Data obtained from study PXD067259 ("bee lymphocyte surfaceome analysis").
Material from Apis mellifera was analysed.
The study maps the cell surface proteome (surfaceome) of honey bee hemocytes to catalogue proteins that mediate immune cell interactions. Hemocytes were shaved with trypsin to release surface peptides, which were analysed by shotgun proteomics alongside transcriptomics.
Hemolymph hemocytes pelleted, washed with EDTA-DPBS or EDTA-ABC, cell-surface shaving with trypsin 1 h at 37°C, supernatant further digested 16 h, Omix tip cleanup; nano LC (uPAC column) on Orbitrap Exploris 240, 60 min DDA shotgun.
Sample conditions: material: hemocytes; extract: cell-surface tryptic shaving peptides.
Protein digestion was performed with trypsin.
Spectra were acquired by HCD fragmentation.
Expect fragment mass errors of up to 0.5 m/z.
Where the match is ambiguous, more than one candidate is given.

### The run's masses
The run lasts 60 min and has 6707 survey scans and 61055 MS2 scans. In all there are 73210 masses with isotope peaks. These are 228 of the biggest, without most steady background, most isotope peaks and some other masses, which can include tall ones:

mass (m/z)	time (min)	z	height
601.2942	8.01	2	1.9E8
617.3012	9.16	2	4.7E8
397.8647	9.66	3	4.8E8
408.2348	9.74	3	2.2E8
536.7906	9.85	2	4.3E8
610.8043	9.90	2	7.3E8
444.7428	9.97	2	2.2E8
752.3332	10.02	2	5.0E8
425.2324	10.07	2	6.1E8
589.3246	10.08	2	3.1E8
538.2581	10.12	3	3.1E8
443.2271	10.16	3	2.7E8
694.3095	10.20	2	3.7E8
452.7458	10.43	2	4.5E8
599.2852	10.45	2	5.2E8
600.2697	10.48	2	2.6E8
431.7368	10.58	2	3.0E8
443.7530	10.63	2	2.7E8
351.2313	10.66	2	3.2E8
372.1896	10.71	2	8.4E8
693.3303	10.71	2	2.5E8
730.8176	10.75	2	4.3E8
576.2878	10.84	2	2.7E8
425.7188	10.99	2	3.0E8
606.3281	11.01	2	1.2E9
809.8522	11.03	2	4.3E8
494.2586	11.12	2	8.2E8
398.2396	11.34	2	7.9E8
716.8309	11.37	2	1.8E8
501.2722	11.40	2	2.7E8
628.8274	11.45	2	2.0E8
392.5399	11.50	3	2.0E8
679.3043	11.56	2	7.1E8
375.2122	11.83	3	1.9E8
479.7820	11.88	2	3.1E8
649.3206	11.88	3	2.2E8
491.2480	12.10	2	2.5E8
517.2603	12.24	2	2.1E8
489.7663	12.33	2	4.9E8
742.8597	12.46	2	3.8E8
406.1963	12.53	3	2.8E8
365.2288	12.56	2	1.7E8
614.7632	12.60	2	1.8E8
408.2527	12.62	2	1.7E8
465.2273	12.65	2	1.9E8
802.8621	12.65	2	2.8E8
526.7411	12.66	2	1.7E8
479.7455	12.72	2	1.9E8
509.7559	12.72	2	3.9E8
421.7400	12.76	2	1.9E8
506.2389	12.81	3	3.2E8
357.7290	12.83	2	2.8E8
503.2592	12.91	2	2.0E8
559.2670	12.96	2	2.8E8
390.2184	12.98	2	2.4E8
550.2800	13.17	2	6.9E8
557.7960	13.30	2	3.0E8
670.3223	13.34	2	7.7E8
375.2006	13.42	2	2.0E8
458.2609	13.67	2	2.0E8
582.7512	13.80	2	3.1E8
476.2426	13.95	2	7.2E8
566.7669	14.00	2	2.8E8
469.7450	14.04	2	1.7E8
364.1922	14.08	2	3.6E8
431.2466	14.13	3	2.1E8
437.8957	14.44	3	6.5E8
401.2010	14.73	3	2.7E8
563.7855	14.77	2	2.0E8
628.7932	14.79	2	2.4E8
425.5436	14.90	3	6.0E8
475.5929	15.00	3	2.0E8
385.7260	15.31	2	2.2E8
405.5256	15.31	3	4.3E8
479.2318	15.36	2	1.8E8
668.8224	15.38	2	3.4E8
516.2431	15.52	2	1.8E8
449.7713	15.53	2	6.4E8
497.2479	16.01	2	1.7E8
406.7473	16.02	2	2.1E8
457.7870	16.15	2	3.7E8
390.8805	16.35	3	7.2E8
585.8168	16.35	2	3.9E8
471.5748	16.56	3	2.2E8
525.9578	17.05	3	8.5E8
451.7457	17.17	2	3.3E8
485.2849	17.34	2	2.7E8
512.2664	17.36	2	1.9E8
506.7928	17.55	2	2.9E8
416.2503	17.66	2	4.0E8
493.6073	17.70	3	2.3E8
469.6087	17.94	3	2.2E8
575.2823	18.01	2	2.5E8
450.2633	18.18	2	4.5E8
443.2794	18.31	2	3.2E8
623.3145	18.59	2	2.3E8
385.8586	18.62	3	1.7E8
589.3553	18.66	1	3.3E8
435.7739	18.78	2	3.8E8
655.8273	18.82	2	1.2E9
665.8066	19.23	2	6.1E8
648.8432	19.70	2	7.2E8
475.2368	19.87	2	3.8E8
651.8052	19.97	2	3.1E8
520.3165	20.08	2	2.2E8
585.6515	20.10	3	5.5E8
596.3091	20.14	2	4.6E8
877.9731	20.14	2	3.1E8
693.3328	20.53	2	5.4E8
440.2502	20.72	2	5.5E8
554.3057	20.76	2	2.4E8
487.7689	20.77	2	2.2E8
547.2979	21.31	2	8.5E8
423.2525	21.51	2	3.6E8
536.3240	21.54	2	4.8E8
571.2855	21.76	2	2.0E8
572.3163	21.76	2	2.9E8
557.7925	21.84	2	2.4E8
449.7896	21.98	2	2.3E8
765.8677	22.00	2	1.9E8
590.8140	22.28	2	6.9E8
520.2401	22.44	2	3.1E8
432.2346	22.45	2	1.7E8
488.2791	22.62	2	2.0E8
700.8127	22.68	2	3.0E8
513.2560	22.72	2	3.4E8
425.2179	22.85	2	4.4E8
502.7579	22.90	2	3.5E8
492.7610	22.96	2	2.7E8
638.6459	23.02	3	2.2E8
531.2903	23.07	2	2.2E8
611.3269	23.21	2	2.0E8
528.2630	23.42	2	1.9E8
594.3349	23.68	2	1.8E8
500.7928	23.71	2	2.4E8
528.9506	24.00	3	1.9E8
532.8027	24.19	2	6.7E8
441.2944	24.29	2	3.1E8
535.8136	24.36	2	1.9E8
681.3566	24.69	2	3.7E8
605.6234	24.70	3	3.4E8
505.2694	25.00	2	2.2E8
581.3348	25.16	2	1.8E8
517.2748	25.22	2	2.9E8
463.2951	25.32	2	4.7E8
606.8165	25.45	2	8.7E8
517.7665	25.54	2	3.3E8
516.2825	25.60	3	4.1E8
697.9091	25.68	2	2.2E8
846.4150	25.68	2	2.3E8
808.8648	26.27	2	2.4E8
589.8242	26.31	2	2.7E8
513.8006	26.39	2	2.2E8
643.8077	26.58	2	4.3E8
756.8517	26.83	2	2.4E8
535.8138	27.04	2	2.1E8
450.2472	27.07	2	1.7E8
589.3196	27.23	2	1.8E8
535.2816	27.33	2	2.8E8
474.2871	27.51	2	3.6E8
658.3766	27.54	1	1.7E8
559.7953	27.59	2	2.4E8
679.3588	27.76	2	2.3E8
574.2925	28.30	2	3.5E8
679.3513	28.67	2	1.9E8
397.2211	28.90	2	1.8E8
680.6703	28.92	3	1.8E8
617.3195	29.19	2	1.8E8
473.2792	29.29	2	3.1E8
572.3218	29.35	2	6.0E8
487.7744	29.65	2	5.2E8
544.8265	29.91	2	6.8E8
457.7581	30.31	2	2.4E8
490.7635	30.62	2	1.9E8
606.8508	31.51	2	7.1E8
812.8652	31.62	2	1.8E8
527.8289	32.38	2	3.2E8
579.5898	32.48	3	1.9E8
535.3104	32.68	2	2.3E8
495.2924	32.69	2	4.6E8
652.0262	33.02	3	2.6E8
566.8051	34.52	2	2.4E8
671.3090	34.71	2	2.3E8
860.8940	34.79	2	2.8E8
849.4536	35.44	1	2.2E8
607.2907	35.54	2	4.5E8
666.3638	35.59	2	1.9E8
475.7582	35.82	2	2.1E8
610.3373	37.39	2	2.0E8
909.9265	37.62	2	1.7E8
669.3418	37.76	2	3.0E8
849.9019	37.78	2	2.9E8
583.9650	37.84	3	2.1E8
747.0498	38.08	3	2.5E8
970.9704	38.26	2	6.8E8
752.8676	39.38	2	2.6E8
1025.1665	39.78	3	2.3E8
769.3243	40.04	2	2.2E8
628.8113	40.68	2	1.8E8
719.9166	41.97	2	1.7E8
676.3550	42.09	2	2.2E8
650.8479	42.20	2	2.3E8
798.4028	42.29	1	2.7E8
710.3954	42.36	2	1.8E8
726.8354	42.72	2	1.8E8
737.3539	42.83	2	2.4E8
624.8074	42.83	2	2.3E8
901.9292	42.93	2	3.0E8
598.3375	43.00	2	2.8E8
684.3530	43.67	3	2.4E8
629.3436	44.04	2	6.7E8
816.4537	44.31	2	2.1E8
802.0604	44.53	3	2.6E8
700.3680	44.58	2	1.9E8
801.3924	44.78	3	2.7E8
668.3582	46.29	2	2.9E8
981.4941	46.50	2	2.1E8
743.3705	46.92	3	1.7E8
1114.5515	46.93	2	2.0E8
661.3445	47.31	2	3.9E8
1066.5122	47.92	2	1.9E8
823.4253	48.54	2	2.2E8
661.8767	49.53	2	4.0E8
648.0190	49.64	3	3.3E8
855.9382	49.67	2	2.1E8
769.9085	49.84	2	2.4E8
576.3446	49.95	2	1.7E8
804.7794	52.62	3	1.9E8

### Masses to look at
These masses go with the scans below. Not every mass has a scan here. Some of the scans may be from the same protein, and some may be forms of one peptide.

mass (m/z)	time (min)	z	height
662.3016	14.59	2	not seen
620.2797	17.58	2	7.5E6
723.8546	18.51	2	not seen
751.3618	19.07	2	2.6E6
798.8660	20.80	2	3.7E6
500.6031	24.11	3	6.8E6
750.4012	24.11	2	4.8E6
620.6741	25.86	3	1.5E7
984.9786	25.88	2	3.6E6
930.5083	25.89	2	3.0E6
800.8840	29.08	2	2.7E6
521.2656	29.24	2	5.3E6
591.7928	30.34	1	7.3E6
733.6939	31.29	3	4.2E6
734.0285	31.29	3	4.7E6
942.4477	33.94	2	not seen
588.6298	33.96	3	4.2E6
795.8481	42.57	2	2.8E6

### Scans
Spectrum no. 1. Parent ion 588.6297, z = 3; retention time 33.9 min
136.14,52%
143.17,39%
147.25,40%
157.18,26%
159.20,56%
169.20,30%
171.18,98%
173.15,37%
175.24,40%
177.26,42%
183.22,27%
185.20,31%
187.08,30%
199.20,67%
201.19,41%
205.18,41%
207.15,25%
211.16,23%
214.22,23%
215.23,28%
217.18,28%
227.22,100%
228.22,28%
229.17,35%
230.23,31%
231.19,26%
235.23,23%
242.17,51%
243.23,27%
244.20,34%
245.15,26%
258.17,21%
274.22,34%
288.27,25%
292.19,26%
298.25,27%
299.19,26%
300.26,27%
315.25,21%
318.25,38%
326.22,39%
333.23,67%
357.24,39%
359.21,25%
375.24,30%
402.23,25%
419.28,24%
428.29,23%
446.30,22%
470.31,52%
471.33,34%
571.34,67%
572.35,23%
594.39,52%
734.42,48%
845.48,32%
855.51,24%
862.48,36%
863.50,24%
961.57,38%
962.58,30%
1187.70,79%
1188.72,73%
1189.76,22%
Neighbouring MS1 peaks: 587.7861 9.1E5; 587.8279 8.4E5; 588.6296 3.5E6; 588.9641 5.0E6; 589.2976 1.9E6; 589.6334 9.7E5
Candidates:
1. IGFSTAPEVQYTHWK (prob. 99%)
Annotation:
136.14,52% Y immonium
143.17,39% a2
147.25,40% y1
157.18,26% none
159.20,56% W immonium
169.20,30% none
171.18,98% b2
173.15,37% none
175.24,40% none
177.26,42% none
183.22,27% none
185.20,31% none
187.08,30% none
199.20,67% none
201.19,41% none
205.18,41% none
207.15,25% none
211.16,23% none
214.22,23% none
215.23,28% none
217.18,28% none
227.22,100% none
228.22,28% none
229.17,35% none
230.23,31% none
231.19,26% none
235.23,23% none
242.17,51% none
243.23,27% none
244.20,34% none
245.15,26% none
258.17,21% none
274.22,34% none
288.27,25% none
292.19,26% none
298.25,27% none
299.19,26% none
300.26,27% b3-H2O
315.25,21% y2-H2O
318.25,38% b3
326.22,39% none
333.23,67% y2
357.24,39% none
359.21,25% none
375.24,30% none
402.23,25% b8(2+)
419.28,24% none
428.29,23% none
446.30,22% none
470.31,52% y3
471.33,34% none
571.34,67% y4
572.35,23% y4 isotope
594.39,52% y9(2+)
734.42,48% y5
845.48,32% none
855.51,24% none
862.48,36% y6
863.50,24% y6 isotope
961.57,38% y7
962.58,30% none
1187.70,79% y9
1188.72,73% y9 isotope
1189.76,22% none

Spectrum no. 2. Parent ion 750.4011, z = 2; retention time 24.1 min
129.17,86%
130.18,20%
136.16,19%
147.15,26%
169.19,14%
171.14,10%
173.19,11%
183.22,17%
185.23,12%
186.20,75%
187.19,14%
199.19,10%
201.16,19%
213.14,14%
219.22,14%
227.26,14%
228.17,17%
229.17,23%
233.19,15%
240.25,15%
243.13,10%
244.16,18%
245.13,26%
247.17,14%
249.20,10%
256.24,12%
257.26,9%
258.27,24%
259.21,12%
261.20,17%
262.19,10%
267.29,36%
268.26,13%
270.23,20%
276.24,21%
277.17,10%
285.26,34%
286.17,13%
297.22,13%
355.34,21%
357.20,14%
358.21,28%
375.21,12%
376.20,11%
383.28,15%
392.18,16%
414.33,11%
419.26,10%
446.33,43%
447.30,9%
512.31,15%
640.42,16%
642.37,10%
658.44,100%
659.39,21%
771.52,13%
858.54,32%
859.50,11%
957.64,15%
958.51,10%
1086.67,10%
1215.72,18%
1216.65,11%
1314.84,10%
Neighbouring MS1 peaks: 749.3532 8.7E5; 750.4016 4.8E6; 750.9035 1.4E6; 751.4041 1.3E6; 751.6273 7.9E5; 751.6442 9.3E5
Candidates:
1. GKVEEVSLPDGIEK (prob. 99%)
Annotation:
129.17,86% y1-H2O
130.18,20% none
136.16,19% none
147.15,26% y1
169.19,14% b2-NH3
171.14,10% none
173.19,11% none
183.22,17% none
185.23,12% none
186.20,75% b2
187.19,14% none
199.19,10% none
201.16,19% none
213.14,14% none
219.22,14% none
227.26,14% none
228.17,17% none
229.17,23% none
233.19,15% none
240.25,15% none
243.13,10% none
244.16,18% none
245.13,26% none
247.17,14% none
249.20,10% none
256.24,12% none
257.26,9% none
258.27,24% y2-H2O
259.21,12% none
261.20,17% none
262.19,10% none
267.29,36% b3-H2O
268.26,13% none
270.23,20% none
276.24,21% y2
277.17,10% none
285.26,34% b3
286.17,13% none
297.22,13% none
355.34,21% none
357.20,14% none
358.21,28% none
375.21,12% none
376.20,11% none
383.28,15% none
392.18,16% none
414.33,11% b4
419.26,10% none
446.33,43% y4
447.30,9% y4 isotope
512.31,15% none
640.42,16% y6-H2O
642.37,10% b6
658.44,100% y6
659.39,21% y6 isotope
771.52,13% y7
858.54,32% y8
859.50,11% y8 isotope
957.64,15% y9
958.51,10% y9 isotope
1086.67,10% y10
1215.72,18% y11
1216.65,11% y11 isotope
1314.84,10% y12

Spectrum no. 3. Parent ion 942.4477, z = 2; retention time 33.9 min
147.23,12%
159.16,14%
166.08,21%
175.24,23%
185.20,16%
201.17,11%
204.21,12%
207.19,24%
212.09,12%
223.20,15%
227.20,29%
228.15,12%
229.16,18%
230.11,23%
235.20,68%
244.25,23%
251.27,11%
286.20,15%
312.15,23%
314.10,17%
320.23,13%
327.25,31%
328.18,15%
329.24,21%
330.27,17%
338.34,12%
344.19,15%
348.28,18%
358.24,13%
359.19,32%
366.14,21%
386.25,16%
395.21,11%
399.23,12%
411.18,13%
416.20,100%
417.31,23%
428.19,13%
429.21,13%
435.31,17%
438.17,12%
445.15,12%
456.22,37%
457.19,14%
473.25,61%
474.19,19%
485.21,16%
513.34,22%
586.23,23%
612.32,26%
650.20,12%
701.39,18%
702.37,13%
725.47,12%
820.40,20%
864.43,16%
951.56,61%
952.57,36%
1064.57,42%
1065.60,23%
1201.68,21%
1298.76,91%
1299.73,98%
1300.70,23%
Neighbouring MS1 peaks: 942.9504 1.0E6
Candidates:
1. (ac)-SDNNLPHISYGLDSPGR (prob. 99%)
Annotation:
147.23,12% none
159.16,14% none
166.08,21% none
175.24,23% y1
185.20,16% none
201.17,11% none
204.21,12% none
207.19,24% none
212.09,12% none
223.20,15% none
227.20,29% b2-H2O
228.15,12% none
229.16,18% none
230.11,23% none
235.20,68% none
244.25,23% none
251.27,11% none
286.20,15% none
312.15,23% none
314.10,17% none
320.23,13% none
327.25,31% none
328.18,15% none
329.24,21% y3
330.27,17% none
338.34,12% none
344.19,15% none
348.28,18% none
358.24,13% none
359.19,32% b3
366.14,21% none
386.25,16% none
395.21,11% none
399.23,12% y4-NH3
411.18,13% none
416.20,100% y4
417.31,23% y4 isotope
428.19,13% none
429.21,13% none
435.31,17% none
438.17,12% none
445.15,12% a4
456.22,37% b4-NH3
457.19,14% b4-NH3 isotope
473.25,61% b4
474.19,19% b4 isotope
485.21,16% none
513.34,22% y5-H2O
586.23,23% b5
612.32,26% none
650.20,12% none
701.39,18% y7
702.37,13% none
725.47,12% none
820.40,20% b7
864.43,16% y8
951.56,61% y9
952.57,36% y9 isotope
1064.57,42% y10
1065.60,23% y10 isotope
1201.68,21% y11
1298.76,91% y12
1299.73,98% none
1300.70,23% none

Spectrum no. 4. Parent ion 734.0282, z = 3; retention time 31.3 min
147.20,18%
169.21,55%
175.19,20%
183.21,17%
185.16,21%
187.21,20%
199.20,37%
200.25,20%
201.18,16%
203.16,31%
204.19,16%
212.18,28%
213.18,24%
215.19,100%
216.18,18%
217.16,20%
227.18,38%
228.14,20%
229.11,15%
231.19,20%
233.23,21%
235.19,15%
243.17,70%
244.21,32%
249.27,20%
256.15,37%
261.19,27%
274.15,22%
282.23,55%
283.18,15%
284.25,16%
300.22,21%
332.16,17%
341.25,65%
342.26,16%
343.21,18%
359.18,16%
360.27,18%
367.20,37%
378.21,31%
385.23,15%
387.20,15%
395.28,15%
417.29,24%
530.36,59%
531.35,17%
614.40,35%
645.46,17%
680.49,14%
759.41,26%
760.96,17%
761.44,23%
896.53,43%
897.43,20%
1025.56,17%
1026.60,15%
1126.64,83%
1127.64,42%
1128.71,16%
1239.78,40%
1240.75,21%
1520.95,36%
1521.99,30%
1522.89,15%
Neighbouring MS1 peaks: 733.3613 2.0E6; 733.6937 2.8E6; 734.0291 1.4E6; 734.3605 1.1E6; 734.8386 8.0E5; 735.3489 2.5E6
Candidates:
1. IEGSEYPALITEHNDLGGQR via the M+1 peak (prob. 99%)
Annotation:
147.20,18% none
169.21,55% none
175.19,20% y1
183.21,17% none
185.16,21% none
187.21,20% none
199.20,37% none
200.25,20% none
201.18,16% none
203.16,31% none
204.19,16% none
212.18,28% none
213.18,24% none
215.19,100% a2
216.18,18% none
217.16,20% none
227.18,38% none
228.14,20% none
229.11,15% none
231.19,20% none
233.23,21% none
235.19,15% none
243.17,70% b2
244.21,32% none
249.27,20% none
256.15,37% none
261.19,27% none
274.15,22% none
282.23,55% b3-H2O
283.18,15% none
284.25,16% none
300.22,21% b3
332.16,17% none
341.25,65% none
342.26,16% none
343.21,18% y3-NH3
359.18,16% none
360.27,18% y3
367.20,37% none
378.21,31% none
385.23,15% none
387.20,15% b4
395.28,15% none
417.29,24% y4
530.36,59% y5
531.35,17% y5 isotope
614.40,35% none
645.46,17% y6
680.49,14% none
759.41,26% y7
760.96,17% y14(2+)
761.44,23% none
896.53,43% y8
897.43,20% y8 isotope
1025.56,17% y9
1026.60,15% none
1126.64,83% y10
1127.64,42% y10 isotope
1128.71,16% none
1239.78,40% y11
1240.75,21% y11 isotope
1520.95,36% y14
1521.99,30% y14 isotope
1522.89,15% none

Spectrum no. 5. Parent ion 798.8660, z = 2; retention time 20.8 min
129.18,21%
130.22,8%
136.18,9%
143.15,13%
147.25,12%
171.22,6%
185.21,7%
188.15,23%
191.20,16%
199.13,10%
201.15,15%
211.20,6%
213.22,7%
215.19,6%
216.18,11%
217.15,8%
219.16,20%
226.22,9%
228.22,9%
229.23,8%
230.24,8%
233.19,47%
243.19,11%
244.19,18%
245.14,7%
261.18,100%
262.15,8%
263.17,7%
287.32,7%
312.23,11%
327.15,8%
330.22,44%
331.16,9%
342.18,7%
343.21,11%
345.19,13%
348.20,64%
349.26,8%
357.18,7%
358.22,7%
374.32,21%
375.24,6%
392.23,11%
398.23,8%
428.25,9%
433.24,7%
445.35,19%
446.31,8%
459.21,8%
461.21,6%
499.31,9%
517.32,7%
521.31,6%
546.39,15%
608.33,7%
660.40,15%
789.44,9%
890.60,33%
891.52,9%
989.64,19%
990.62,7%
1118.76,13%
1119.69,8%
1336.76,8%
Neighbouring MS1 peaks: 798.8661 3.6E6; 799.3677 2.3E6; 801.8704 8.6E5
Candidates:
1. MESMEVTENTALNK (prob. 99%)
Annotation:
129.18,21% y1-H2O
130.22,8% none
136.18,9% none
143.15,13% none
147.25,12% y1
171.22,6% none
185.21,7% none
188.15,23% none
191.20,16% none
199.13,10% none
201.15,15% none
211.20,6% none
213.22,7% none
215.19,6% none
216.18,11% none
217.15,8% none
219.16,20% none
226.22,9% none
228.22,9% none
229.23,8% none
230.24,8% none
233.19,47% a2
243.19,11% b2-H2O or y2-H2O
244.19,18% y2-NH3 or b2-NH3
245.14,7% none
261.18,100% y2 or b2
262.15,8% none
263.17,7% none
287.32,7% none
312.23,11% none
327.15,8% none
330.22,44% b3-H2O
331.16,9% none
342.18,7% none
343.21,11% none
345.19,13% none
348.20,64% b3
349.26,8% none
357.18,7% none
358.22,7% none
374.32,21% y3
375.24,6% y3 isotope
392.23,11% none
398.23,8% none
428.25,9% y4-NH3
433.24,7% none
445.35,19% y4
446.31,8% y4 isotope
459.21,8% none
461.21,6% b4-H2O
499.31,9% none
517.32,7% none
521.31,6% none
546.39,15% y5
608.33,7% b5
660.40,15% y6
789.44,9% y7
890.60,33% y8
891.52,9% y8 isotope
989.64,19% y9
990.62,7% y9 isotope
1118.76,13% y10
1119.69,8% y10 isotope
1336.76,8% y12

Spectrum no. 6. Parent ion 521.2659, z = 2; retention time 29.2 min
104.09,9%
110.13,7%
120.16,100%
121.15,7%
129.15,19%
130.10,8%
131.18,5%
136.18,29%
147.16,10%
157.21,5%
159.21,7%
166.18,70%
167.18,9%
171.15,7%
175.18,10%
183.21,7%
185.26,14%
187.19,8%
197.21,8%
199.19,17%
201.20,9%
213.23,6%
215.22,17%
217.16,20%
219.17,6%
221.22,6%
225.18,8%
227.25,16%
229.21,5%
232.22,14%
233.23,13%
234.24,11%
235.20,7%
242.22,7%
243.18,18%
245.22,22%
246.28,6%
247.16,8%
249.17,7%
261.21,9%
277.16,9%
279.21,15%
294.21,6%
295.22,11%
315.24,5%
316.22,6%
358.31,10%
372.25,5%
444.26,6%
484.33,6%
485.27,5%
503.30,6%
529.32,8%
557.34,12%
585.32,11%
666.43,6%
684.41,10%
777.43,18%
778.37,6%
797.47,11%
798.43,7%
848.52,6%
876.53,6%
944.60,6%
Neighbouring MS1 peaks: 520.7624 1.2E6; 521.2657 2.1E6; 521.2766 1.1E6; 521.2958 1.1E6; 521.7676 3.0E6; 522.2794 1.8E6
Candidates:
1. KGEEIYGVF (prob. 98%)
Annotation:
104.09,9% none
110.13,7% none
120.16,100% F immonium
121.15,7% none
129.15,19% none
130.10,8% none
131.18,5% none
136.18,29% Y immonium
147.16,10% none
157.21,5% none
159.21,7% none
166.18,70% y1
167.18,9% none
171.15,7% none
175.18,10% none
183.21,7% none
185.26,14% none
187.19,8% none
197.21,8% none
199.19,17% none
201.20,9% none
213.23,6% none
215.22,17% none
217.16,20% none
219.17,6% none
221.22,6% none
225.18,8% none
227.25,16% none
229.21,5% none
232.22,14% none
233.23,13% none
234.24,11% none
235.20,7% none
242.22,7% none
243.18,18% none
245.22,22% none
246.28,6% none
247.16,8% y2-H2O
249.17,7% none
261.21,9% none
277.16,9% none
279.21,15% b5(2+)
294.21,6% none
295.22,11% none
315.24,5% b3
316.22,6% none
358.31,10% none
372.25,5% none
444.26,6% b4
484.33,6% none
485.27,5% none
503.30,6% none
529.32,8% a5
557.34,12% b5
585.32,11% none
666.43,6% none
684.41,10% none
777.43,18% b7
778.37,6% b7 isotope
797.47,11% none
798.43,7% none
848.52,6% a8
876.53,6% b8
944.60,6% none

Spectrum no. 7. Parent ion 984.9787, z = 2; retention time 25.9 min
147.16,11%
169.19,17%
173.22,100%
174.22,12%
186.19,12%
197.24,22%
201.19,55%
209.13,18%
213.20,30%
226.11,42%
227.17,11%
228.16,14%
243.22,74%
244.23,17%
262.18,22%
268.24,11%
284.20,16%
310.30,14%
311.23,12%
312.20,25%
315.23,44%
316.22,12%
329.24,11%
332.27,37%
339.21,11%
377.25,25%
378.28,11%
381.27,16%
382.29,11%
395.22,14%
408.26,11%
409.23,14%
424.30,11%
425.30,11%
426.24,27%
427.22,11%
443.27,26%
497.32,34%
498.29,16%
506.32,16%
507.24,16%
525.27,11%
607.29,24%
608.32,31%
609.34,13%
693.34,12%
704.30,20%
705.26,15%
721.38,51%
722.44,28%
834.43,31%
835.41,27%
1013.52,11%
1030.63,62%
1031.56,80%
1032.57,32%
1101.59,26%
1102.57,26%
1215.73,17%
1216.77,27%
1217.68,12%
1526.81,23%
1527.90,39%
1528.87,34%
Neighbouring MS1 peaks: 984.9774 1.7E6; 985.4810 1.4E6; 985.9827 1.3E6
Candidates:
1. SLNQPDVNAPVINTEDDK (prob. 99%)
Annotation:
147.16,11% y1
169.19,17% none
173.22,100% a2
174.22,12% none
186.19,12% none
197.24,22% none
201.19,55% b2
209.13,18% none
213.20,30% none
226.11,42% none
227.17,11% none
228.16,14% none
243.22,74% none
244.23,17% none
262.18,22% y2
268.24,11% none
284.20,16% none
310.30,14% none
311.23,12% none
312.20,25% none
315.23,44% b3
316.22,12% none
329.24,11% none
332.27,37% none
339.21,11% none
377.25,25% y3
378.28,11% none
381.27,16% none
382.29,11% none
395.22,14% none
408.26,11% none
409.23,14% none
424.30,11% none
425.30,11% b4-H2O
426.24,27% b4-NH3
427.22,11% none
443.27,26% b4
497.32,34% none
498.29,16% none
506.32,16% y4
507.24,16% none
525.27,11% none
607.29,24% y5
608.32,31% y11(2+)
609.34,13% none
693.34,12% none
704.30,20% y6-NH3
705.26,15% none
721.38,51% y6
722.44,28% y6 isotope
834.43,31% y7
835.41,27% none
1013.52,11% y9-NH3
1030.63,62% y9
1031.56,80% none
1032.57,32% none
1101.59,26% y10
1102.57,26% none
1215.73,17% y11
1216.77,27% none
1217.68,12% none
1526.81,23% y14
1527.90,39% none
1528.87,34% none

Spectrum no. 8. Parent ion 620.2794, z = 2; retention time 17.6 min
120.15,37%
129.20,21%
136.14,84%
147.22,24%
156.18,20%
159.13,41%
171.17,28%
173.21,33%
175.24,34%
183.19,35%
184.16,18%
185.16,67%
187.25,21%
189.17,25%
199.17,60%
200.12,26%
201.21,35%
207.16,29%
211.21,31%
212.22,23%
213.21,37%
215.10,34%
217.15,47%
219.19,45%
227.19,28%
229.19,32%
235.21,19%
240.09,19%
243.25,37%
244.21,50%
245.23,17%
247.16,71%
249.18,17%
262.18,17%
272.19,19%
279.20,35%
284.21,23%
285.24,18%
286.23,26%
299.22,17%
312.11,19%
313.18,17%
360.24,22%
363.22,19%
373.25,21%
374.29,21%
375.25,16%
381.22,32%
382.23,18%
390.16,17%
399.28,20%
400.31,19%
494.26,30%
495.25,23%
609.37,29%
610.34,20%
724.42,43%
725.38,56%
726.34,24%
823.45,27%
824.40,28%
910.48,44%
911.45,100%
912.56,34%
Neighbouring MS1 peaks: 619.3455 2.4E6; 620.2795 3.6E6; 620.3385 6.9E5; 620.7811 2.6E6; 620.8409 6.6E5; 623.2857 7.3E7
Candidates:
1. ESISVDDMTSR (prob. 99%)
Annotation:
120.15,37% none
129.20,21% none
136.14,84% none
147.22,24% none
156.18,20% none
159.13,41% none
171.17,28% none
173.21,33% none
175.24,34% y1
183.19,35% none
184.16,18% none
185.16,67% none
187.25,21% none
189.17,25% a2
199.17,60% b2-H2O
200.12,26% none
201.21,35% none
207.16,29% none
211.21,31% none
212.22,23% none
213.21,37% none
215.10,34% none
217.15,47% b2
219.19,45% none
227.19,28% none
229.19,32% none
235.21,19% none
240.09,19% none
243.25,37% none
244.21,50% none
245.23,17% none
247.16,71% none
249.18,17% none
262.18,17% y2
272.19,19% none
279.20,35% none
284.21,23% none
285.24,18% none
286.23,26% none
299.22,17% none
312.11,19% b3-H2O
313.18,17% none
360.24,22% none
363.22,19% y3
373.25,21% none
374.29,21% none
375.25,16% none
381.22,32% none
382.23,18% none
390.16,17% none
399.28,20% b4-H2O
400.31,19% none
494.26,30% y4
495.25,23% none
609.37,29% y5
610.34,20% none
724.42,43% y6
725.38,56% none
726.34,24% none
823.45,27% y7
824.40,28% none
910.48,44% y8
911.45,100% none
912.56,34% none

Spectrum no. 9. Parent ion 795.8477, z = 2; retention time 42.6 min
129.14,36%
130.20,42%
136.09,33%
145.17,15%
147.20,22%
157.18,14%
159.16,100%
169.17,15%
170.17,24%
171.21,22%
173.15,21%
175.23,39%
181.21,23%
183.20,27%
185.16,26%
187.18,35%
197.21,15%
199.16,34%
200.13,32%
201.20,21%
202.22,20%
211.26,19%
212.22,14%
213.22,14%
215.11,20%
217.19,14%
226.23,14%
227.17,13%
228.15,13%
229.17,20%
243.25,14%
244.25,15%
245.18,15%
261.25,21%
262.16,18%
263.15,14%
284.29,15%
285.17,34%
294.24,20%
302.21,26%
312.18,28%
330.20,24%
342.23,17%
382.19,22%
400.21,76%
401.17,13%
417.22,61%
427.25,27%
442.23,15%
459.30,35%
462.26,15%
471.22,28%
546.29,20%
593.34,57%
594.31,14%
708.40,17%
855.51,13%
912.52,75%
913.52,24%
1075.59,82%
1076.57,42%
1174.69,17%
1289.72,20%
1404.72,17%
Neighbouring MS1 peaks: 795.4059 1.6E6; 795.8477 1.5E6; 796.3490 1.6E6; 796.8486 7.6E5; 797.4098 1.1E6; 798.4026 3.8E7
Candidates:
1. WDDVYGFDMSSIR (prob. 99%)
Annotation:
129.14,36% none
130.20,42% none
136.09,33% Y immonium
145.17,15% none
147.20,22% none
157.18,14% y1-H2O
159.16,100% none
169.17,15% none
170.17,24% none
171.21,22% none
173.15,21% none
175.23,39% y1
181.21,23% none
183.20,27% none
185.16,26% none
187.18,35% none
197.21,15% none
199.16,34% none
200.13,32% none
201.20,21% none
202.22,20% none
211.26,19% none
212.22,14% none
213.22,14% none
215.11,20% none
217.19,14% none
226.23,14% none
227.17,13% none
228.15,13% none
229.17,20% none
243.25,14% none
244.25,15% none
245.18,15% none
261.25,21% none
262.16,18% none
263.15,14% none
284.29,15% b2-H2O
285.17,34% none
294.24,20% none
302.21,26% b2
312.18,28% none
330.20,24% none
342.23,17% none
382.19,22% none
400.21,76% none
401.17,13% none
417.22,61% b3
427.25,27% none
442.23,15% none
459.30,35% none
462.26,15% y4
471.22,28% none
546.29,20% none
593.34,57% y5
594.31,14% y5 isotope
708.40,17% y6
855.51,13% y7
912.52,75% y8
913.52,24% y8 isotope
1075.59,82% y9
1076.57,42% y9 isotope
1174.69,17% y10
1289.72,20% y11
1404.72,17% y12

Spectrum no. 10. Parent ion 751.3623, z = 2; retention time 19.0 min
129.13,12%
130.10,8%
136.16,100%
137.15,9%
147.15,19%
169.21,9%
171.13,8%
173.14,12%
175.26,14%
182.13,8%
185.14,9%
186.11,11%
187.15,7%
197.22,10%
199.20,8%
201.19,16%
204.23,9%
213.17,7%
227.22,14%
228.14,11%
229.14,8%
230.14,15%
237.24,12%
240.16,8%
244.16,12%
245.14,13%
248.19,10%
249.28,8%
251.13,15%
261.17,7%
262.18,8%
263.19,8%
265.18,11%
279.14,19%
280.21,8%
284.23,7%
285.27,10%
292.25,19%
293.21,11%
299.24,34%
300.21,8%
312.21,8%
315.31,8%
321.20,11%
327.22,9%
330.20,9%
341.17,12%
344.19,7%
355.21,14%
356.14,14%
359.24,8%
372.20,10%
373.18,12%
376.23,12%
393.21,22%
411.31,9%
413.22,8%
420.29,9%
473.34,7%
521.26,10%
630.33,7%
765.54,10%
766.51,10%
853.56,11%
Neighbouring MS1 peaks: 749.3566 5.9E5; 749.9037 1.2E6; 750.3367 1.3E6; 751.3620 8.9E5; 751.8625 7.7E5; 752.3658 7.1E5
Candidates:
1. DYATPTSNYIQTK (prob. 85%)
2. anything else (prob. 15%)
Annotation:
129.13,12% y1-H2O
130.10,8% none
136.16,100% Y immonium
137.15,9% none
147.15,19% y1
169.21,9% none
171.13,8% none
173.14,12% none
175.26,14% none
182.13,8% none
185.14,9% none
186.11,11% none
187.15,7% none
197.22,10% none
199.20,8% none
201.19,16% none
204.23,9% none
213.17,7% none
227.22,14% none
228.14,11% none
229.14,8% none
230.14,15% y2-H2O
237.24,12% none
240.16,8% none
244.16,12% none
245.14,13% none
248.19,10% y2
249.28,8% none
251.13,15% a2
261.17,7% b2-H2O
262.18,8% none
263.19,8% none
265.18,11% none
279.14,19% b2
280.21,8% none
284.23,7% none
285.27,10% none
292.25,19% none
293.21,11% none
299.24,34% none
300.21,8% none
312.21,8% none
315.31,8% none
321.20,11% none
327.22,9% none
330.20,9% none
341.17,12% none
344.19,7% none
355.21,14% none
356.14,14% none
359.24,8% y3-NH3
372.20,10% none
373.18,12% none
376.23,12% y3
393.21,22% none
411.31,9% none
413.22,8% none
420.29,9% none
473.34,7% none
521.26,10% none
630.33,7% none
765.54,10% none
766.51,10% y6
853.56,11% y7

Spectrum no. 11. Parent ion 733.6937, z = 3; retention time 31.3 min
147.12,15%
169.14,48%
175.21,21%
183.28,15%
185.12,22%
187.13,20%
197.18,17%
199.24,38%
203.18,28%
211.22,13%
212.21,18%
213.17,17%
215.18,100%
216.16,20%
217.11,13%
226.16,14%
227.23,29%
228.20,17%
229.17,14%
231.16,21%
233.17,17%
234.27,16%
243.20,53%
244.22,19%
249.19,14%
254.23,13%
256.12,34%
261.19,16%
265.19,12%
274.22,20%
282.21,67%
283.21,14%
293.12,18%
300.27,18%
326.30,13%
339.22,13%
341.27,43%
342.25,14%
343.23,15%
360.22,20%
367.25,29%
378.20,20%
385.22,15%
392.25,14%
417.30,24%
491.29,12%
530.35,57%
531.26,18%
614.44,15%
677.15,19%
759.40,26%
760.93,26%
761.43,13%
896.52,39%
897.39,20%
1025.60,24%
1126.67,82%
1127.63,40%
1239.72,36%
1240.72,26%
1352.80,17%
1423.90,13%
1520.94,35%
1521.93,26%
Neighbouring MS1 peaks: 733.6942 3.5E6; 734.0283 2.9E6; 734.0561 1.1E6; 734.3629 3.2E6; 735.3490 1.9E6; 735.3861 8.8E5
Candidates:
1. IEGSEYPALITEHNDLGGQR (prob. 99%)
Annotation:
147.12,15% none
169.14,48% none
175.21,21% y1
183.28,15% none
185.12,22% none
187.13,20% none
197.18,17% none
199.24,38% none
203.18,28% none
211.22,13% none
212.21,18% none
213.17,17% none
215.18,100% a2
216.16,20% none
217.11,13% none
226.16,14% none
227.23,29% none
228.20,17% none
229.17,14% none
231.16,21% none
233.17,17% none
234.27,16% none
243.20,53% b2
244.22,19% none
249.19,14% none
254.23,13% none
256.12,34% none
261.19,16% none
265.19,12% none
274.22,20% none
282.21,67% b3-H2O
283.21,14% none
293.12,18% none
300.27,18% b3
326.30,13% none
339.22,13% none
341.27,43% none
342.25,14% none
343.23,15% y3-NH3
360.22,20% y3
367.25,29% none
378.20,20% none
385.22,15% none
392.25,14% none
417.30,24% y4
491.29,12% none
530.35,57% y5
531.26,18% y5 isotope
614.44,15% none
677.15,19% y12(2+)
759.40,26% y7
760.93,26% y14(2+)
761.43,13% none
896.52,39% y8
897.39,20% y8 isotope
1025.60,24% y9
1126.67,82% y10
1127.63,40% y10 isotope
1239.72,36% y11
1240.72,26% y11 isotope
1352.80,17% y12
1423.90,13% y13
1520.94,35% y14
1521.93,26% y14 isotope

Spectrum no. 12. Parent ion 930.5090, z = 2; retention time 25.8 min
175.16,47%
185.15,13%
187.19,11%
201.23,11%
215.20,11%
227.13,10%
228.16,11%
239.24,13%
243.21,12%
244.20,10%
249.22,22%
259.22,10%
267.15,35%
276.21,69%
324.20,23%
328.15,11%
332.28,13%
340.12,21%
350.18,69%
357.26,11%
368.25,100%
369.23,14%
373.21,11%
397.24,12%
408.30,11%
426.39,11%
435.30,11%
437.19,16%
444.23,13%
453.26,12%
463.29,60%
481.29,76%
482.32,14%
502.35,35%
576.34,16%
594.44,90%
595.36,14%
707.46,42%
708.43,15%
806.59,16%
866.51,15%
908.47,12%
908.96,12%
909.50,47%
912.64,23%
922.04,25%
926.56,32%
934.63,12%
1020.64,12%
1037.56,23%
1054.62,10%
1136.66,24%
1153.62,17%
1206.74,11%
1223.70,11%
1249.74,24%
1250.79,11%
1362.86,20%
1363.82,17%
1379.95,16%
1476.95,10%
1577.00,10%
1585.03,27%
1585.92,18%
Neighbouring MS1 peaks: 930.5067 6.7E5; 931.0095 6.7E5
Candidates:
1. (ac)-SHTILLVQPGNRPETR (prob. 99%)
Annotation:
175.16,47% y1
185.15,13% none
187.19,11% none
201.23,11% none
215.20,11% none
227.13,10% none
228.16,11% none
239.24,13% a2
243.21,12% none
244.20,10% none
249.22,22% b2-H2O
259.22,10% y2-NH3
267.15,35% b2
276.21,69% y2
324.20,23% none
328.15,11% none
332.28,13% none
340.12,21% a3
350.18,69% b3-H2O
357.26,11% none
368.25,100% b3
369.23,14% b3 isotope
373.21,11% none
397.24,12% none
408.30,11% none
426.39,11% none
435.30,11% none
437.19,16% none
444.23,13% none
453.26,12% a4
463.29,60% b4-H2O
481.29,76% b4
482.32,14% b4 isotope
502.35,35% y4
576.34,16% b5-H2O
594.44,90% b5
595.36,14% b5 isotope
707.46,42% b6
708.43,15% b6 isotope
806.59,16% b7
866.51,15% none
908.47,12% y8-H2O
908.96,12% none
909.50,47% y8-NH3
912.64,23% none
922.04,25% none
926.56,32% y8
934.63,12% b8
1020.64,12% none
1037.56,23% y9-NH3
1054.62,10% y9
1136.66,24% y10-NH3
1153.62,17% y10
1206.74,11% none
1223.70,11% none
1249.74,24% y11-NH3
1250.79,11% y11-NH3 isotope
1362.86,20% none
1363.82,17% none
1379.95,16% y12
1476.95,10% none
1577.00,10% none
1585.03,27% b14
1585.92,18% b14 isotope

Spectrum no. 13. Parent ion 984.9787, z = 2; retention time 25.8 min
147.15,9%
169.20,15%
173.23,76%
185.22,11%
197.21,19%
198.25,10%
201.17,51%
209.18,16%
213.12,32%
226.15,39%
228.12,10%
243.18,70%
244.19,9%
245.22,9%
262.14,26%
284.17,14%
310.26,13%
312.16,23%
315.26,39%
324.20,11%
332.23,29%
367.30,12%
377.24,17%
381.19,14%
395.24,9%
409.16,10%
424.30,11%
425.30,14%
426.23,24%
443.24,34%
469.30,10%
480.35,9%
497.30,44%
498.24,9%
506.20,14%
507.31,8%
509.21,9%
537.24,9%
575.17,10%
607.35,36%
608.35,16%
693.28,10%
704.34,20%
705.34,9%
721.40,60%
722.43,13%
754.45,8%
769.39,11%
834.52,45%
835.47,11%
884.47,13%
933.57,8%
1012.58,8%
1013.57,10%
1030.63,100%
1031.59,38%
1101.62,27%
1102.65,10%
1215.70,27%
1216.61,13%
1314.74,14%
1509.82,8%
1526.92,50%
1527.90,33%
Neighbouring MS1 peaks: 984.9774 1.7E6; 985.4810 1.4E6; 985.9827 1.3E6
The same precursor as scan 7 and at about the same time. The peaks in common include scan 7's y4, y5, y6, y7, y9, y10, y11 and y14.
Candidates:
1. SLNQPDVNAPVINTEDDK (prob. 99%)
Annotation:
147.15,9% y1
169.20,15% none
173.23,76% a2
185.22,11% none
197.21,19% none
198.25,10% none
201.17,51% b2
209.18,16% none
213.12,32% none
226.15,39% none
228.12,10% none
243.18,70% none
244.19,9% none
245.22,9% none
262.14,26% y2
284.17,14% none
310.26,13% none
312.16,23% none
315.26,39% b3
324.20,11% none
332.23,29% none
367.30,12% none
377.24,17% y3
381.19,14% none
395.24,9% none
409.16,10% none
424.30,11% none
425.30,14% b4-H2O
426.23,24% b4-NH3
443.24,34% b4
469.30,10% none
480.35,9% none
497.30,44% none
498.24,9% none
506.20,14% y4
507.31,8% none
509.21,9% none
537.24,9% none
575.17,10% none
607.35,36% y5
608.35,16% y5 isotope
693.28,10% none
704.34,20% y6-NH3
705.34,9% y6-NH3 isotope
721.40,60% y6
722.43,13% y6 isotope
754.45,8% b7
769.39,11% none
834.52,45% y7
835.47,11% y7 isotope
884.47,13% none
933.57,8% y8
1012.58,8% y9-H2O
1013.57,10% y9-NH3
1030.63,100% y9
1031.59,38% y9 isotope
1101.62,27% y10
1102.65,10% y10 isotope
1215.70,27% y11
1216.61,13% y11 isotope
1314.74,14% y12
1509.82,8% y14-NH3
1526.92,50% y14
1527.90,33% y14 isotope

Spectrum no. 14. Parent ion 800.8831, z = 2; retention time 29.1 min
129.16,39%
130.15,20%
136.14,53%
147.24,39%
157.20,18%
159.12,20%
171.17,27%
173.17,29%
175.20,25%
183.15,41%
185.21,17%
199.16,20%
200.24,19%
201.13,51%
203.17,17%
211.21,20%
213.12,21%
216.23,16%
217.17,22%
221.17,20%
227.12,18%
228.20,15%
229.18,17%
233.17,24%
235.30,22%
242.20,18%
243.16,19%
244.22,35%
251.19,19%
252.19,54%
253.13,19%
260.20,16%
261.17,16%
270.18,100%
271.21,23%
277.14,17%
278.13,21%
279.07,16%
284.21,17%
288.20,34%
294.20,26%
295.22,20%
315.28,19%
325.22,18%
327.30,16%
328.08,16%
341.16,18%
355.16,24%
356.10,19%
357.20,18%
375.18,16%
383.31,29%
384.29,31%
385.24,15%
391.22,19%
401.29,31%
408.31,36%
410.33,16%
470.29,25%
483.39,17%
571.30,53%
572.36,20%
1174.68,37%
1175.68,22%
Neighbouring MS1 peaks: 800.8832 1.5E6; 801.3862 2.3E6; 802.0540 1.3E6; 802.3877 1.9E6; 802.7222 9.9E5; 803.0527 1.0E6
Candidates:
1. (ac)-ASSISNTNNVYNFK (prob. 99%)
Annotation:
129.16,39% y1-H2O
130.15,20% none
136.14,53% Y immonium
147.24,39% y1
157.20,18% none
159.12,20% none
171.17,27% none
173.17,29% a2
175.20,25% none
183.15,41% b2-H2O
185.21,17% none
199.16,20% none
200.24,19% none
201.13,51% b2
203.17,17% none
211.21,20% none
213.12,21% none
216.23,16% none
217.17,22% none
221.17,20% none
227.12,18% none
228.20,15% none
229.18,17% none
233.17,24% none
235.30,22% none
242.20,18% none
243.16,19% none
244.22,35% none
251.19,19% none
252.19,54% none
253.13,19% none
260.20,16% a3
261.17,16% none
270.18,100% b3-H2O
271.21,23% none
277.14,17% none
278.13,21% none
279.07,16% none
284.21,17% none
288.20,34% b3
294.20,26% y2
295.22,20% none
315.28,19% none
325.22,18% none
327.30,16% none
328.08,16% none
341.16,18% none
355.16,24% none
356.10,19% none
357.20,18% none
375.18,16% none
383.31,29% b4-H2O
384.29,31% none
385.24,15% none
391.22,19% y3-NH3
401.29,31% b4
408.31,36% y3
410.33,16% none
470.29,25% b5-H2O
483.39,17% none
571.30,53% y4
572.36,20% y4 isotope
1174.68,37% none
1175.68,22% none

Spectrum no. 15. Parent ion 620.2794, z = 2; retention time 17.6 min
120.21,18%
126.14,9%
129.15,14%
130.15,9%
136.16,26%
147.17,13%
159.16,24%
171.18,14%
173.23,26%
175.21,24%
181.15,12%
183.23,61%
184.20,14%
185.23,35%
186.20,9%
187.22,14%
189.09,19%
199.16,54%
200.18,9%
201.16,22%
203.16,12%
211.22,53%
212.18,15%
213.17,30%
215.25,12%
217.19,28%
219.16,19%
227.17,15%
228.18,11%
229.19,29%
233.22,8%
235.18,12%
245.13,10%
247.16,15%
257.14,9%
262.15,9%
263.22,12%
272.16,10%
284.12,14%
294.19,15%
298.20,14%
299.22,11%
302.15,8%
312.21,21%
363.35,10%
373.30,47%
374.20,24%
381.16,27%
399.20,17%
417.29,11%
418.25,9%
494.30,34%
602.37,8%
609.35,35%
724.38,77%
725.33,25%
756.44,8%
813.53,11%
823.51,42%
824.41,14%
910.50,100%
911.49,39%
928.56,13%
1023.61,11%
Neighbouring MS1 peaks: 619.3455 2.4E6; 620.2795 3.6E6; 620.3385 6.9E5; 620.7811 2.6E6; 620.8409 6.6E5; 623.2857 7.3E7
The same precursor as scan 8 and at about the same time. Shared peaks include that scan's y1, y2, y3, y4, y5, y6, y7 and y8.
Candidates:
1. ESISVDDMTSR (prob. 99%)
Annotation:
120.21,18% none
126.14,9% none
129.15,14% none
130.15,9% none
136.16,26% none
147.17,13% none
159.16,24% none
171.18,14% none
173.23,26% none
175.21,24% y1
181.15,12% none
183.23,61% none
184.20,14% none
185.23,35% none
186.20,9% none
187.22,14% none
189.09,19% a2
199.16,54% b2-H2O
200.18,9% none
201.16,22% none
203.16,12% none
211.22,53% none
212.18,15% none
213.17,30% none
215.25,12% none
217.19,28% b2
219.16,19% none
227.17,15% none
228.18,11% none
229.19,29% none
233.22,8% none
235.18,12% none
245.13,10% none
247.16,15% none
257.14,9% none
262.15,9% y2
263.22,12% none
272.16,10% none
284.12,14% none
294.19,15% none
298.20,14% none
299.22,11% none
302.15,8% none
312.21,21% b3-H2O
363.35,10% y3
373.30,47% none
374.20,24% none
381.16,27% none
399.20,17% b4-H2O
417.29,11% b4
418.25,9% none
494.30,34% y4
602.37,8% none
609.35,35% y5
724.38,77% y6
725.33,25% y6 isotope
756.44,8% none
813.53,11% none
823.51,42% y7
824.41,14% y7 isotope
910.50,100% y8
911.49,39% y8 isotope
928.56,13% none
1023.61,11% y9

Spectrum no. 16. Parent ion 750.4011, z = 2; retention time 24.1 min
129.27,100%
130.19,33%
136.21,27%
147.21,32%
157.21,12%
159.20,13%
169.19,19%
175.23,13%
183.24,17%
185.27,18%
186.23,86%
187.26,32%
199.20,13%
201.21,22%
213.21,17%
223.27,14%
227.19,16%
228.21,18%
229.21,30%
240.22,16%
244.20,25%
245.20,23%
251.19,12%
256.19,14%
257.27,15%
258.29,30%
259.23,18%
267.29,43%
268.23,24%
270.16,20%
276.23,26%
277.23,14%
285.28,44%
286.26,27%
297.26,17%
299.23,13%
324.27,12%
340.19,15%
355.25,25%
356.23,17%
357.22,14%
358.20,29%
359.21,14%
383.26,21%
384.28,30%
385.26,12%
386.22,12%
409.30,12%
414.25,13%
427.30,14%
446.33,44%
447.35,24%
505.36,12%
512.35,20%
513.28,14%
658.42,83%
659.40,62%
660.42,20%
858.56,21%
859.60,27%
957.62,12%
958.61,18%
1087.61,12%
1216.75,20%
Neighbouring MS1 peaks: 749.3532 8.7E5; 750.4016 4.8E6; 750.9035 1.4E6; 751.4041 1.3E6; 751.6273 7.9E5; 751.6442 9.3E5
The same precursor as scan 2 and at about the same time. The peaks in common include scan 2's b3, b4, y1, y2, y4, y6, y8 and y9.
Candidates:
1. GKVEEVSLPDGIEK (prob. 99%)
Annotation:
129.27,100% y1-H2O
130.19,33% none
136.21,27% none
147.21,32% y1
157.21,12% none
159.20,13% none
169.19,19% b2-NH3
175.23,13% none
183.24,17% none
185.27,18% none
186.23,86% b2
187.26,32% none
199.20,13% none
201.21,22% none
213.21,17% none
223.27,14% none
227.19,16% none
228.21,18% none
229.21,30% none
240.22,16% none
244.20,25% none
245.20,23% none
251.19,12% none
256.19,14% none
257.27,15% a3
258.29,30% none
259.23,18% none
267.29,43% b3-H2O
268.23,24% none
270.16,20% none
276.23,26% y2
277.23,14% none
285.28,44% b3
286.26,27% none
297.26,17% none
299.23,13% none
324.27,12% none
340.19,15% none
355.25,25% none
356.23,17% none
357.22,14% none
358.20,29% none
359.21,14% none
383.26,21% none
384.28,30% none
385.26,12% none
386.22,12% a4 or y7(2+)
409.30,12% none
414.25,13% b4
427.30,14% none
446.33,44% y4
447.35,24% none
505.36,12% none
512.35,20% none
513.28,14% none
658.42,83% y6
659.40,62% none
660.42,20% none
858.56,21% y8
859.60,27% none
957.62,12% y9
958.61,18% none
1087.61,12% none
1216.75,20% none

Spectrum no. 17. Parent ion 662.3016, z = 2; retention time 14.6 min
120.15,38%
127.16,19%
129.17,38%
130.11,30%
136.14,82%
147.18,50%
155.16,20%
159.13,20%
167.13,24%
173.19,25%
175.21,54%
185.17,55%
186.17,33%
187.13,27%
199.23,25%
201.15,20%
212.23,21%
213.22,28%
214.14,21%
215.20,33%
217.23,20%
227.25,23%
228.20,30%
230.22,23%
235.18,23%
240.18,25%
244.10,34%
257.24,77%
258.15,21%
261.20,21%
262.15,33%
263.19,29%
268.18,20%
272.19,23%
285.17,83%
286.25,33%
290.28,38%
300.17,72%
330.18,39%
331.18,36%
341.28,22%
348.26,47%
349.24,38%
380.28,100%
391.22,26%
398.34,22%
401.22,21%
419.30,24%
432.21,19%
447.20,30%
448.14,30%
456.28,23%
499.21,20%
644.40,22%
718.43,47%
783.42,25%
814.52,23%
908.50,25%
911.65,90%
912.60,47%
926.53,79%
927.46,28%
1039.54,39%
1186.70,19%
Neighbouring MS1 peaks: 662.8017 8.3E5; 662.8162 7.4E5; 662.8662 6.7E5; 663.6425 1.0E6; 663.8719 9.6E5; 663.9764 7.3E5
Candidates:
1. HFLPSSYSDDR (prob. 90%)
Annotation:
120.15,38% F immonium
127.16,19% none
129.17,38% none
130.11,30% none
136.14,82% Y immonium
147.18,50% none
155.16,20% none
159.13,20% none
167.13,24% none
173.19,25% none
175.21,54% y1
185.17,55% none
186.17,33% none
187.13,27% none
199.23,25% none
201.15,20% none
212.23,21% none
213.22,28% none
214.14,21% none
215.20,33% none
217.23,20% none
227.25,23% none
228.20,30% none
230.22,23% none
235.18,23% none
240.18,25% none
244.10,34% none
257.24,77% a2
258.15,21% none
261.20,21% none
262.15,33% none
263.19,29% none
268.18,20% b2-NH3
272.19,23% y2-H2O
285.17,83% b2
286.25,33% none
290.28,38% y2
300.17,72% none
330.18,39% none
331.18,36% none
341.28,22% none
348.26,47% none
349.24,38% none
380.28,100% b3-H2O
391.22,26% none
398.34,22% b3
401.22,21% none
419.30,24% none
432.21,19% none
447.20,30% none
448.14,30% none
456.28,23% none
499.21,20% none
644.40,22% none
718.43,47% none
783.42,25% none
814.52,23% b7-H2O
908.50,25% y8-H2O
911.65,90% none
912.60,47% none
926.53,79% y8
927.46,28% y8 isotope
1039.54,39% y9
1186.70,19% y10

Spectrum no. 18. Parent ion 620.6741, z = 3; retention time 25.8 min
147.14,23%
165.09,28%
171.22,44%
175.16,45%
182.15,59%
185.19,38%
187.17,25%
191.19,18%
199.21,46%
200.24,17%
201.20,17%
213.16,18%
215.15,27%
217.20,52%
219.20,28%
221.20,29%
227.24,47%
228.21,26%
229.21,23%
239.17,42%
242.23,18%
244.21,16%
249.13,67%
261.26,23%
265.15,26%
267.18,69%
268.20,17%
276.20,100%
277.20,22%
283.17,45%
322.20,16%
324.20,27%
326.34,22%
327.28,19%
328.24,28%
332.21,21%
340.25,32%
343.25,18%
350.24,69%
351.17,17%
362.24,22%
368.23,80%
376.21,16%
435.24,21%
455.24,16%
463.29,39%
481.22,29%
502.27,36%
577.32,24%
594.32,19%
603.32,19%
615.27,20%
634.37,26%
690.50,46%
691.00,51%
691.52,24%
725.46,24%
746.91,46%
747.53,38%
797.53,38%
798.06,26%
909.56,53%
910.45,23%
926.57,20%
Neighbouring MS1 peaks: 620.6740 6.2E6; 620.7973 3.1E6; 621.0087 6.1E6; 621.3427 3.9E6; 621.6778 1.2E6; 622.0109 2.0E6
Same neutral mass as scan 12, at another charge and at about the same time. Shared peaks include scan 12's b2, b3, b4, b5, y1, y2, y4 and y8.
Candidates:
1. (ac)-SHTILLVQPGNRPETR (prob. 99%)
Annotation:
147.14,23% none
165.09,28% none
171.22,44% none
175.16,45% y1
182.15,59% none
185.19,38% none
187.17,25% none
191.19,18% none
199.21,46% none
200.24,17% none
201.20,17% none
213.16,18% none
215.15,27% none
217.20,52% none
219.20,28% none
221.20,29% none
227.24,47% none
228.21,26% none
229.21,23% none
239.17,42% a2
242.23,18% none
244.21,16% none
249.13,67% b2-H2O
261.26,23% none
265.15,26% none
267.18,69% b2
268.20,17% none
276.20,100% y2
277.20,22% none
283.17,45% none
322.20,16% none
324.20,27% none
326.34,22% none
327.28,19% none
328.24,28% none
332.21,21% none
340.25,32% a3
343.25,18% none
350.24,69% none
351.17,17% none
362.24,22% none
368.23,80% b3
376.21,16% none
435.24,21% none
455.24,16% none
463.29,39% none
481.22,29% b4
502.27,36% y4
577.32,24% y10(2+)
594.32,19% b5
603.32,19% none
615.27,20% none
634.37,26% none
690.50,46% y12(2+)
691.00,51% none
691.52,24% none
725.46,24% none
746.91,46% y13(2+)
747.53,38% none
797.53,38% y14(2+)
798.06,26% none
909.56,53% none
910.45,23% none
926.57,20% y8

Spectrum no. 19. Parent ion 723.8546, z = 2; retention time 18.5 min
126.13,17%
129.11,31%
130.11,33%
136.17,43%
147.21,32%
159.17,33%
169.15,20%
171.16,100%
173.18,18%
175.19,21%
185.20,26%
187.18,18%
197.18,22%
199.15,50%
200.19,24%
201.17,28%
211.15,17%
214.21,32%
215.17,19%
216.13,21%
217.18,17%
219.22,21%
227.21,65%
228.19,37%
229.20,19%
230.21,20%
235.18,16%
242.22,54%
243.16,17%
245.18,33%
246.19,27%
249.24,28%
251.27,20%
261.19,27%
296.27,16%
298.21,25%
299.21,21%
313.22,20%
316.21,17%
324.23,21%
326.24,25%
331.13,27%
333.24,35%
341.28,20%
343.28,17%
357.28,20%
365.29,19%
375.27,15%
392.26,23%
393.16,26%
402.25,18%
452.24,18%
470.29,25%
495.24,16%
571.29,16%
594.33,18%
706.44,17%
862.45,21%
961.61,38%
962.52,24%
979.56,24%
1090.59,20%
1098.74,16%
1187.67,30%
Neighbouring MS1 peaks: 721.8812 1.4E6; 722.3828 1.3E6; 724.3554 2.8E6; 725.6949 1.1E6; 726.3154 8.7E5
Against scan 1, the neutral mass is about 317.17 Da lighter. The peaks in common include scan 1's y1, y2, y3, y4, y6, y7, y9 and y9(2+).
Candidates:
1. STAPEVQYTHWK (prob. 99%)
Annotation:
126.13,17% none
129.11,31% y1-H2O
130.11,33% none
136.17,43% Y immonium
147.21,32% y1
159.17,33% W immonium
169.15,20% none
171.16,100% b2-H2O
173.18,18% none
175.19,21% none
185.20,26% none
187.18,18% none
197.18,22% none
199.15,50% none
200.19,24% none
201.17,28% none
211.15,17% none
214.21,32% none
215.17,19% none
216.13,21% none
217.18,17% none
219.22,21% none
227.21,65% none
228.19,37% none
229.20,19% none
230.21,20% none
235.18,16% none
242.22,54% b3-H2O
243.16,17% none
245.18,33% none
246.19,27% none
249.24,28% none
251.27,20% none
261.19,27% none
296.27,16% none
298.21,25% none
299.21,21% none
313.22,20% none
316.21,17% y2-NH3
324.23,21% none
326.24,25% none
331.13,27% none
333.24,35% y2
341.28,20% none
343.28,17% none
357.28,20% b4
365.29,19% none
375.27,15% none
392.26,23% none
393.16,26% none
402.25,18% none
452.24,18% y3-H2O
470.29,25% y3
495.24,16% none
571.29,16% y4
594.33,18% y9(2+)
706.44,17% none
862.45,21% y6
961.61,38% y7
962.52,24% y7 isotope
979.56,24% none
1090.59,20% y8
1098.74,16% none
1187.67,30% y9

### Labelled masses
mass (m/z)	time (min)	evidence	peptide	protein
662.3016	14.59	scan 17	HFLPSSYSDDR	E3 ubiquitin-protein ligase MARCHF5 (A0A7M7L380)
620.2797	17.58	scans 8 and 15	ESISVDDMTSR	type I protein arginine methyltransferase (A0A7M7L4H3)
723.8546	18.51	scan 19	STAPEVQYTHWK	type I protein arginine methyltransferase (A0A7M7L4H3)
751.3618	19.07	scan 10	DYATPTSNYIQTK	-
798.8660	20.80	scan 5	MESMEVTENTALNK	type I protein arginine methyltransferase (A0A7M7L4H3)
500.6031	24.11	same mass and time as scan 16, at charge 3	GKVEEVSLPDGIEK	type I protein arginine methyltransferase (A0A7M7L4H3)
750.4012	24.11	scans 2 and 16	GKVEEVSLPDGIEK	type I protein arginine methyltransferase (A0A7M7L4H3)
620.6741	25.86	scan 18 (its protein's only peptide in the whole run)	(ac)-SHTILLVQPGNRPETR	Enhancer of rudimentary homolog (A0A7M7FYK9) (rests on one peptide)
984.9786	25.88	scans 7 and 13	SLNQPDVNAPVINTEDDK	E3 ubiquitin-protein ligase MARCHF5 (A0A7M7L380)
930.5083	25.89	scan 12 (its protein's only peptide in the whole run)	(ac)-SHTILLVQPGNRPETR	Enhancer of rudimentary homolog (A0A7M7FYK9) (rests on one peptide)
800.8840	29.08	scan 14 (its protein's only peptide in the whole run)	(ac)-ASSISNTNNVYNFK	Ras-related protein Rab-21 (A0A7M7TF33) (rests on one peptide)
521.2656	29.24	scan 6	KGEEIYGVF	type I protein arginine methyltransferase (A0A7M7L4H3)
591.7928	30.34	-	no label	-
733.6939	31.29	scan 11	IEGSEYPALITEHNDLGGQR	F-actin-capping protein subunit alpha (A0A7M7GPN5)
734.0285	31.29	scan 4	IEGSEYPALITEHNDLGGQR via the M+1 peak	F-actin-capping protein subunit alpha (A0A7M7GPN5)
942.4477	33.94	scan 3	(ac)-SDNNLPHISYGLDSPGR	E3 ubiquitin-protein ligase MARCHF5 (A0A7M7L380)
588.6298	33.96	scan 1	IGFSTAPEVQYTHWK	type I protein arginine methyltransferase (A0A7M7L4H3)
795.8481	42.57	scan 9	WDDVYGFDMSSIR	type I protein arginine methyltransferase (A0A7M7L4H3)

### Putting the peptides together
- Scans 1, 2, 5, 6, 8, 9, 15, 16 and 19: 7 peptides of type I protein arginine methyltransferase (LOC725362, A0A7M7L4H3). These scans cover residues 41-54, 63-73, 167-180, 241-253, 324-338 and 352-360 of its 396 residues.
- Scans 3, 7, 13 and 17: 3 peptides of E3 ubiquitin-protein ligase MARCHF5 (LOC552063, A0A7M7L380). These scans cover residues 2-18, 99-116 and 286-296 of its 397 residues.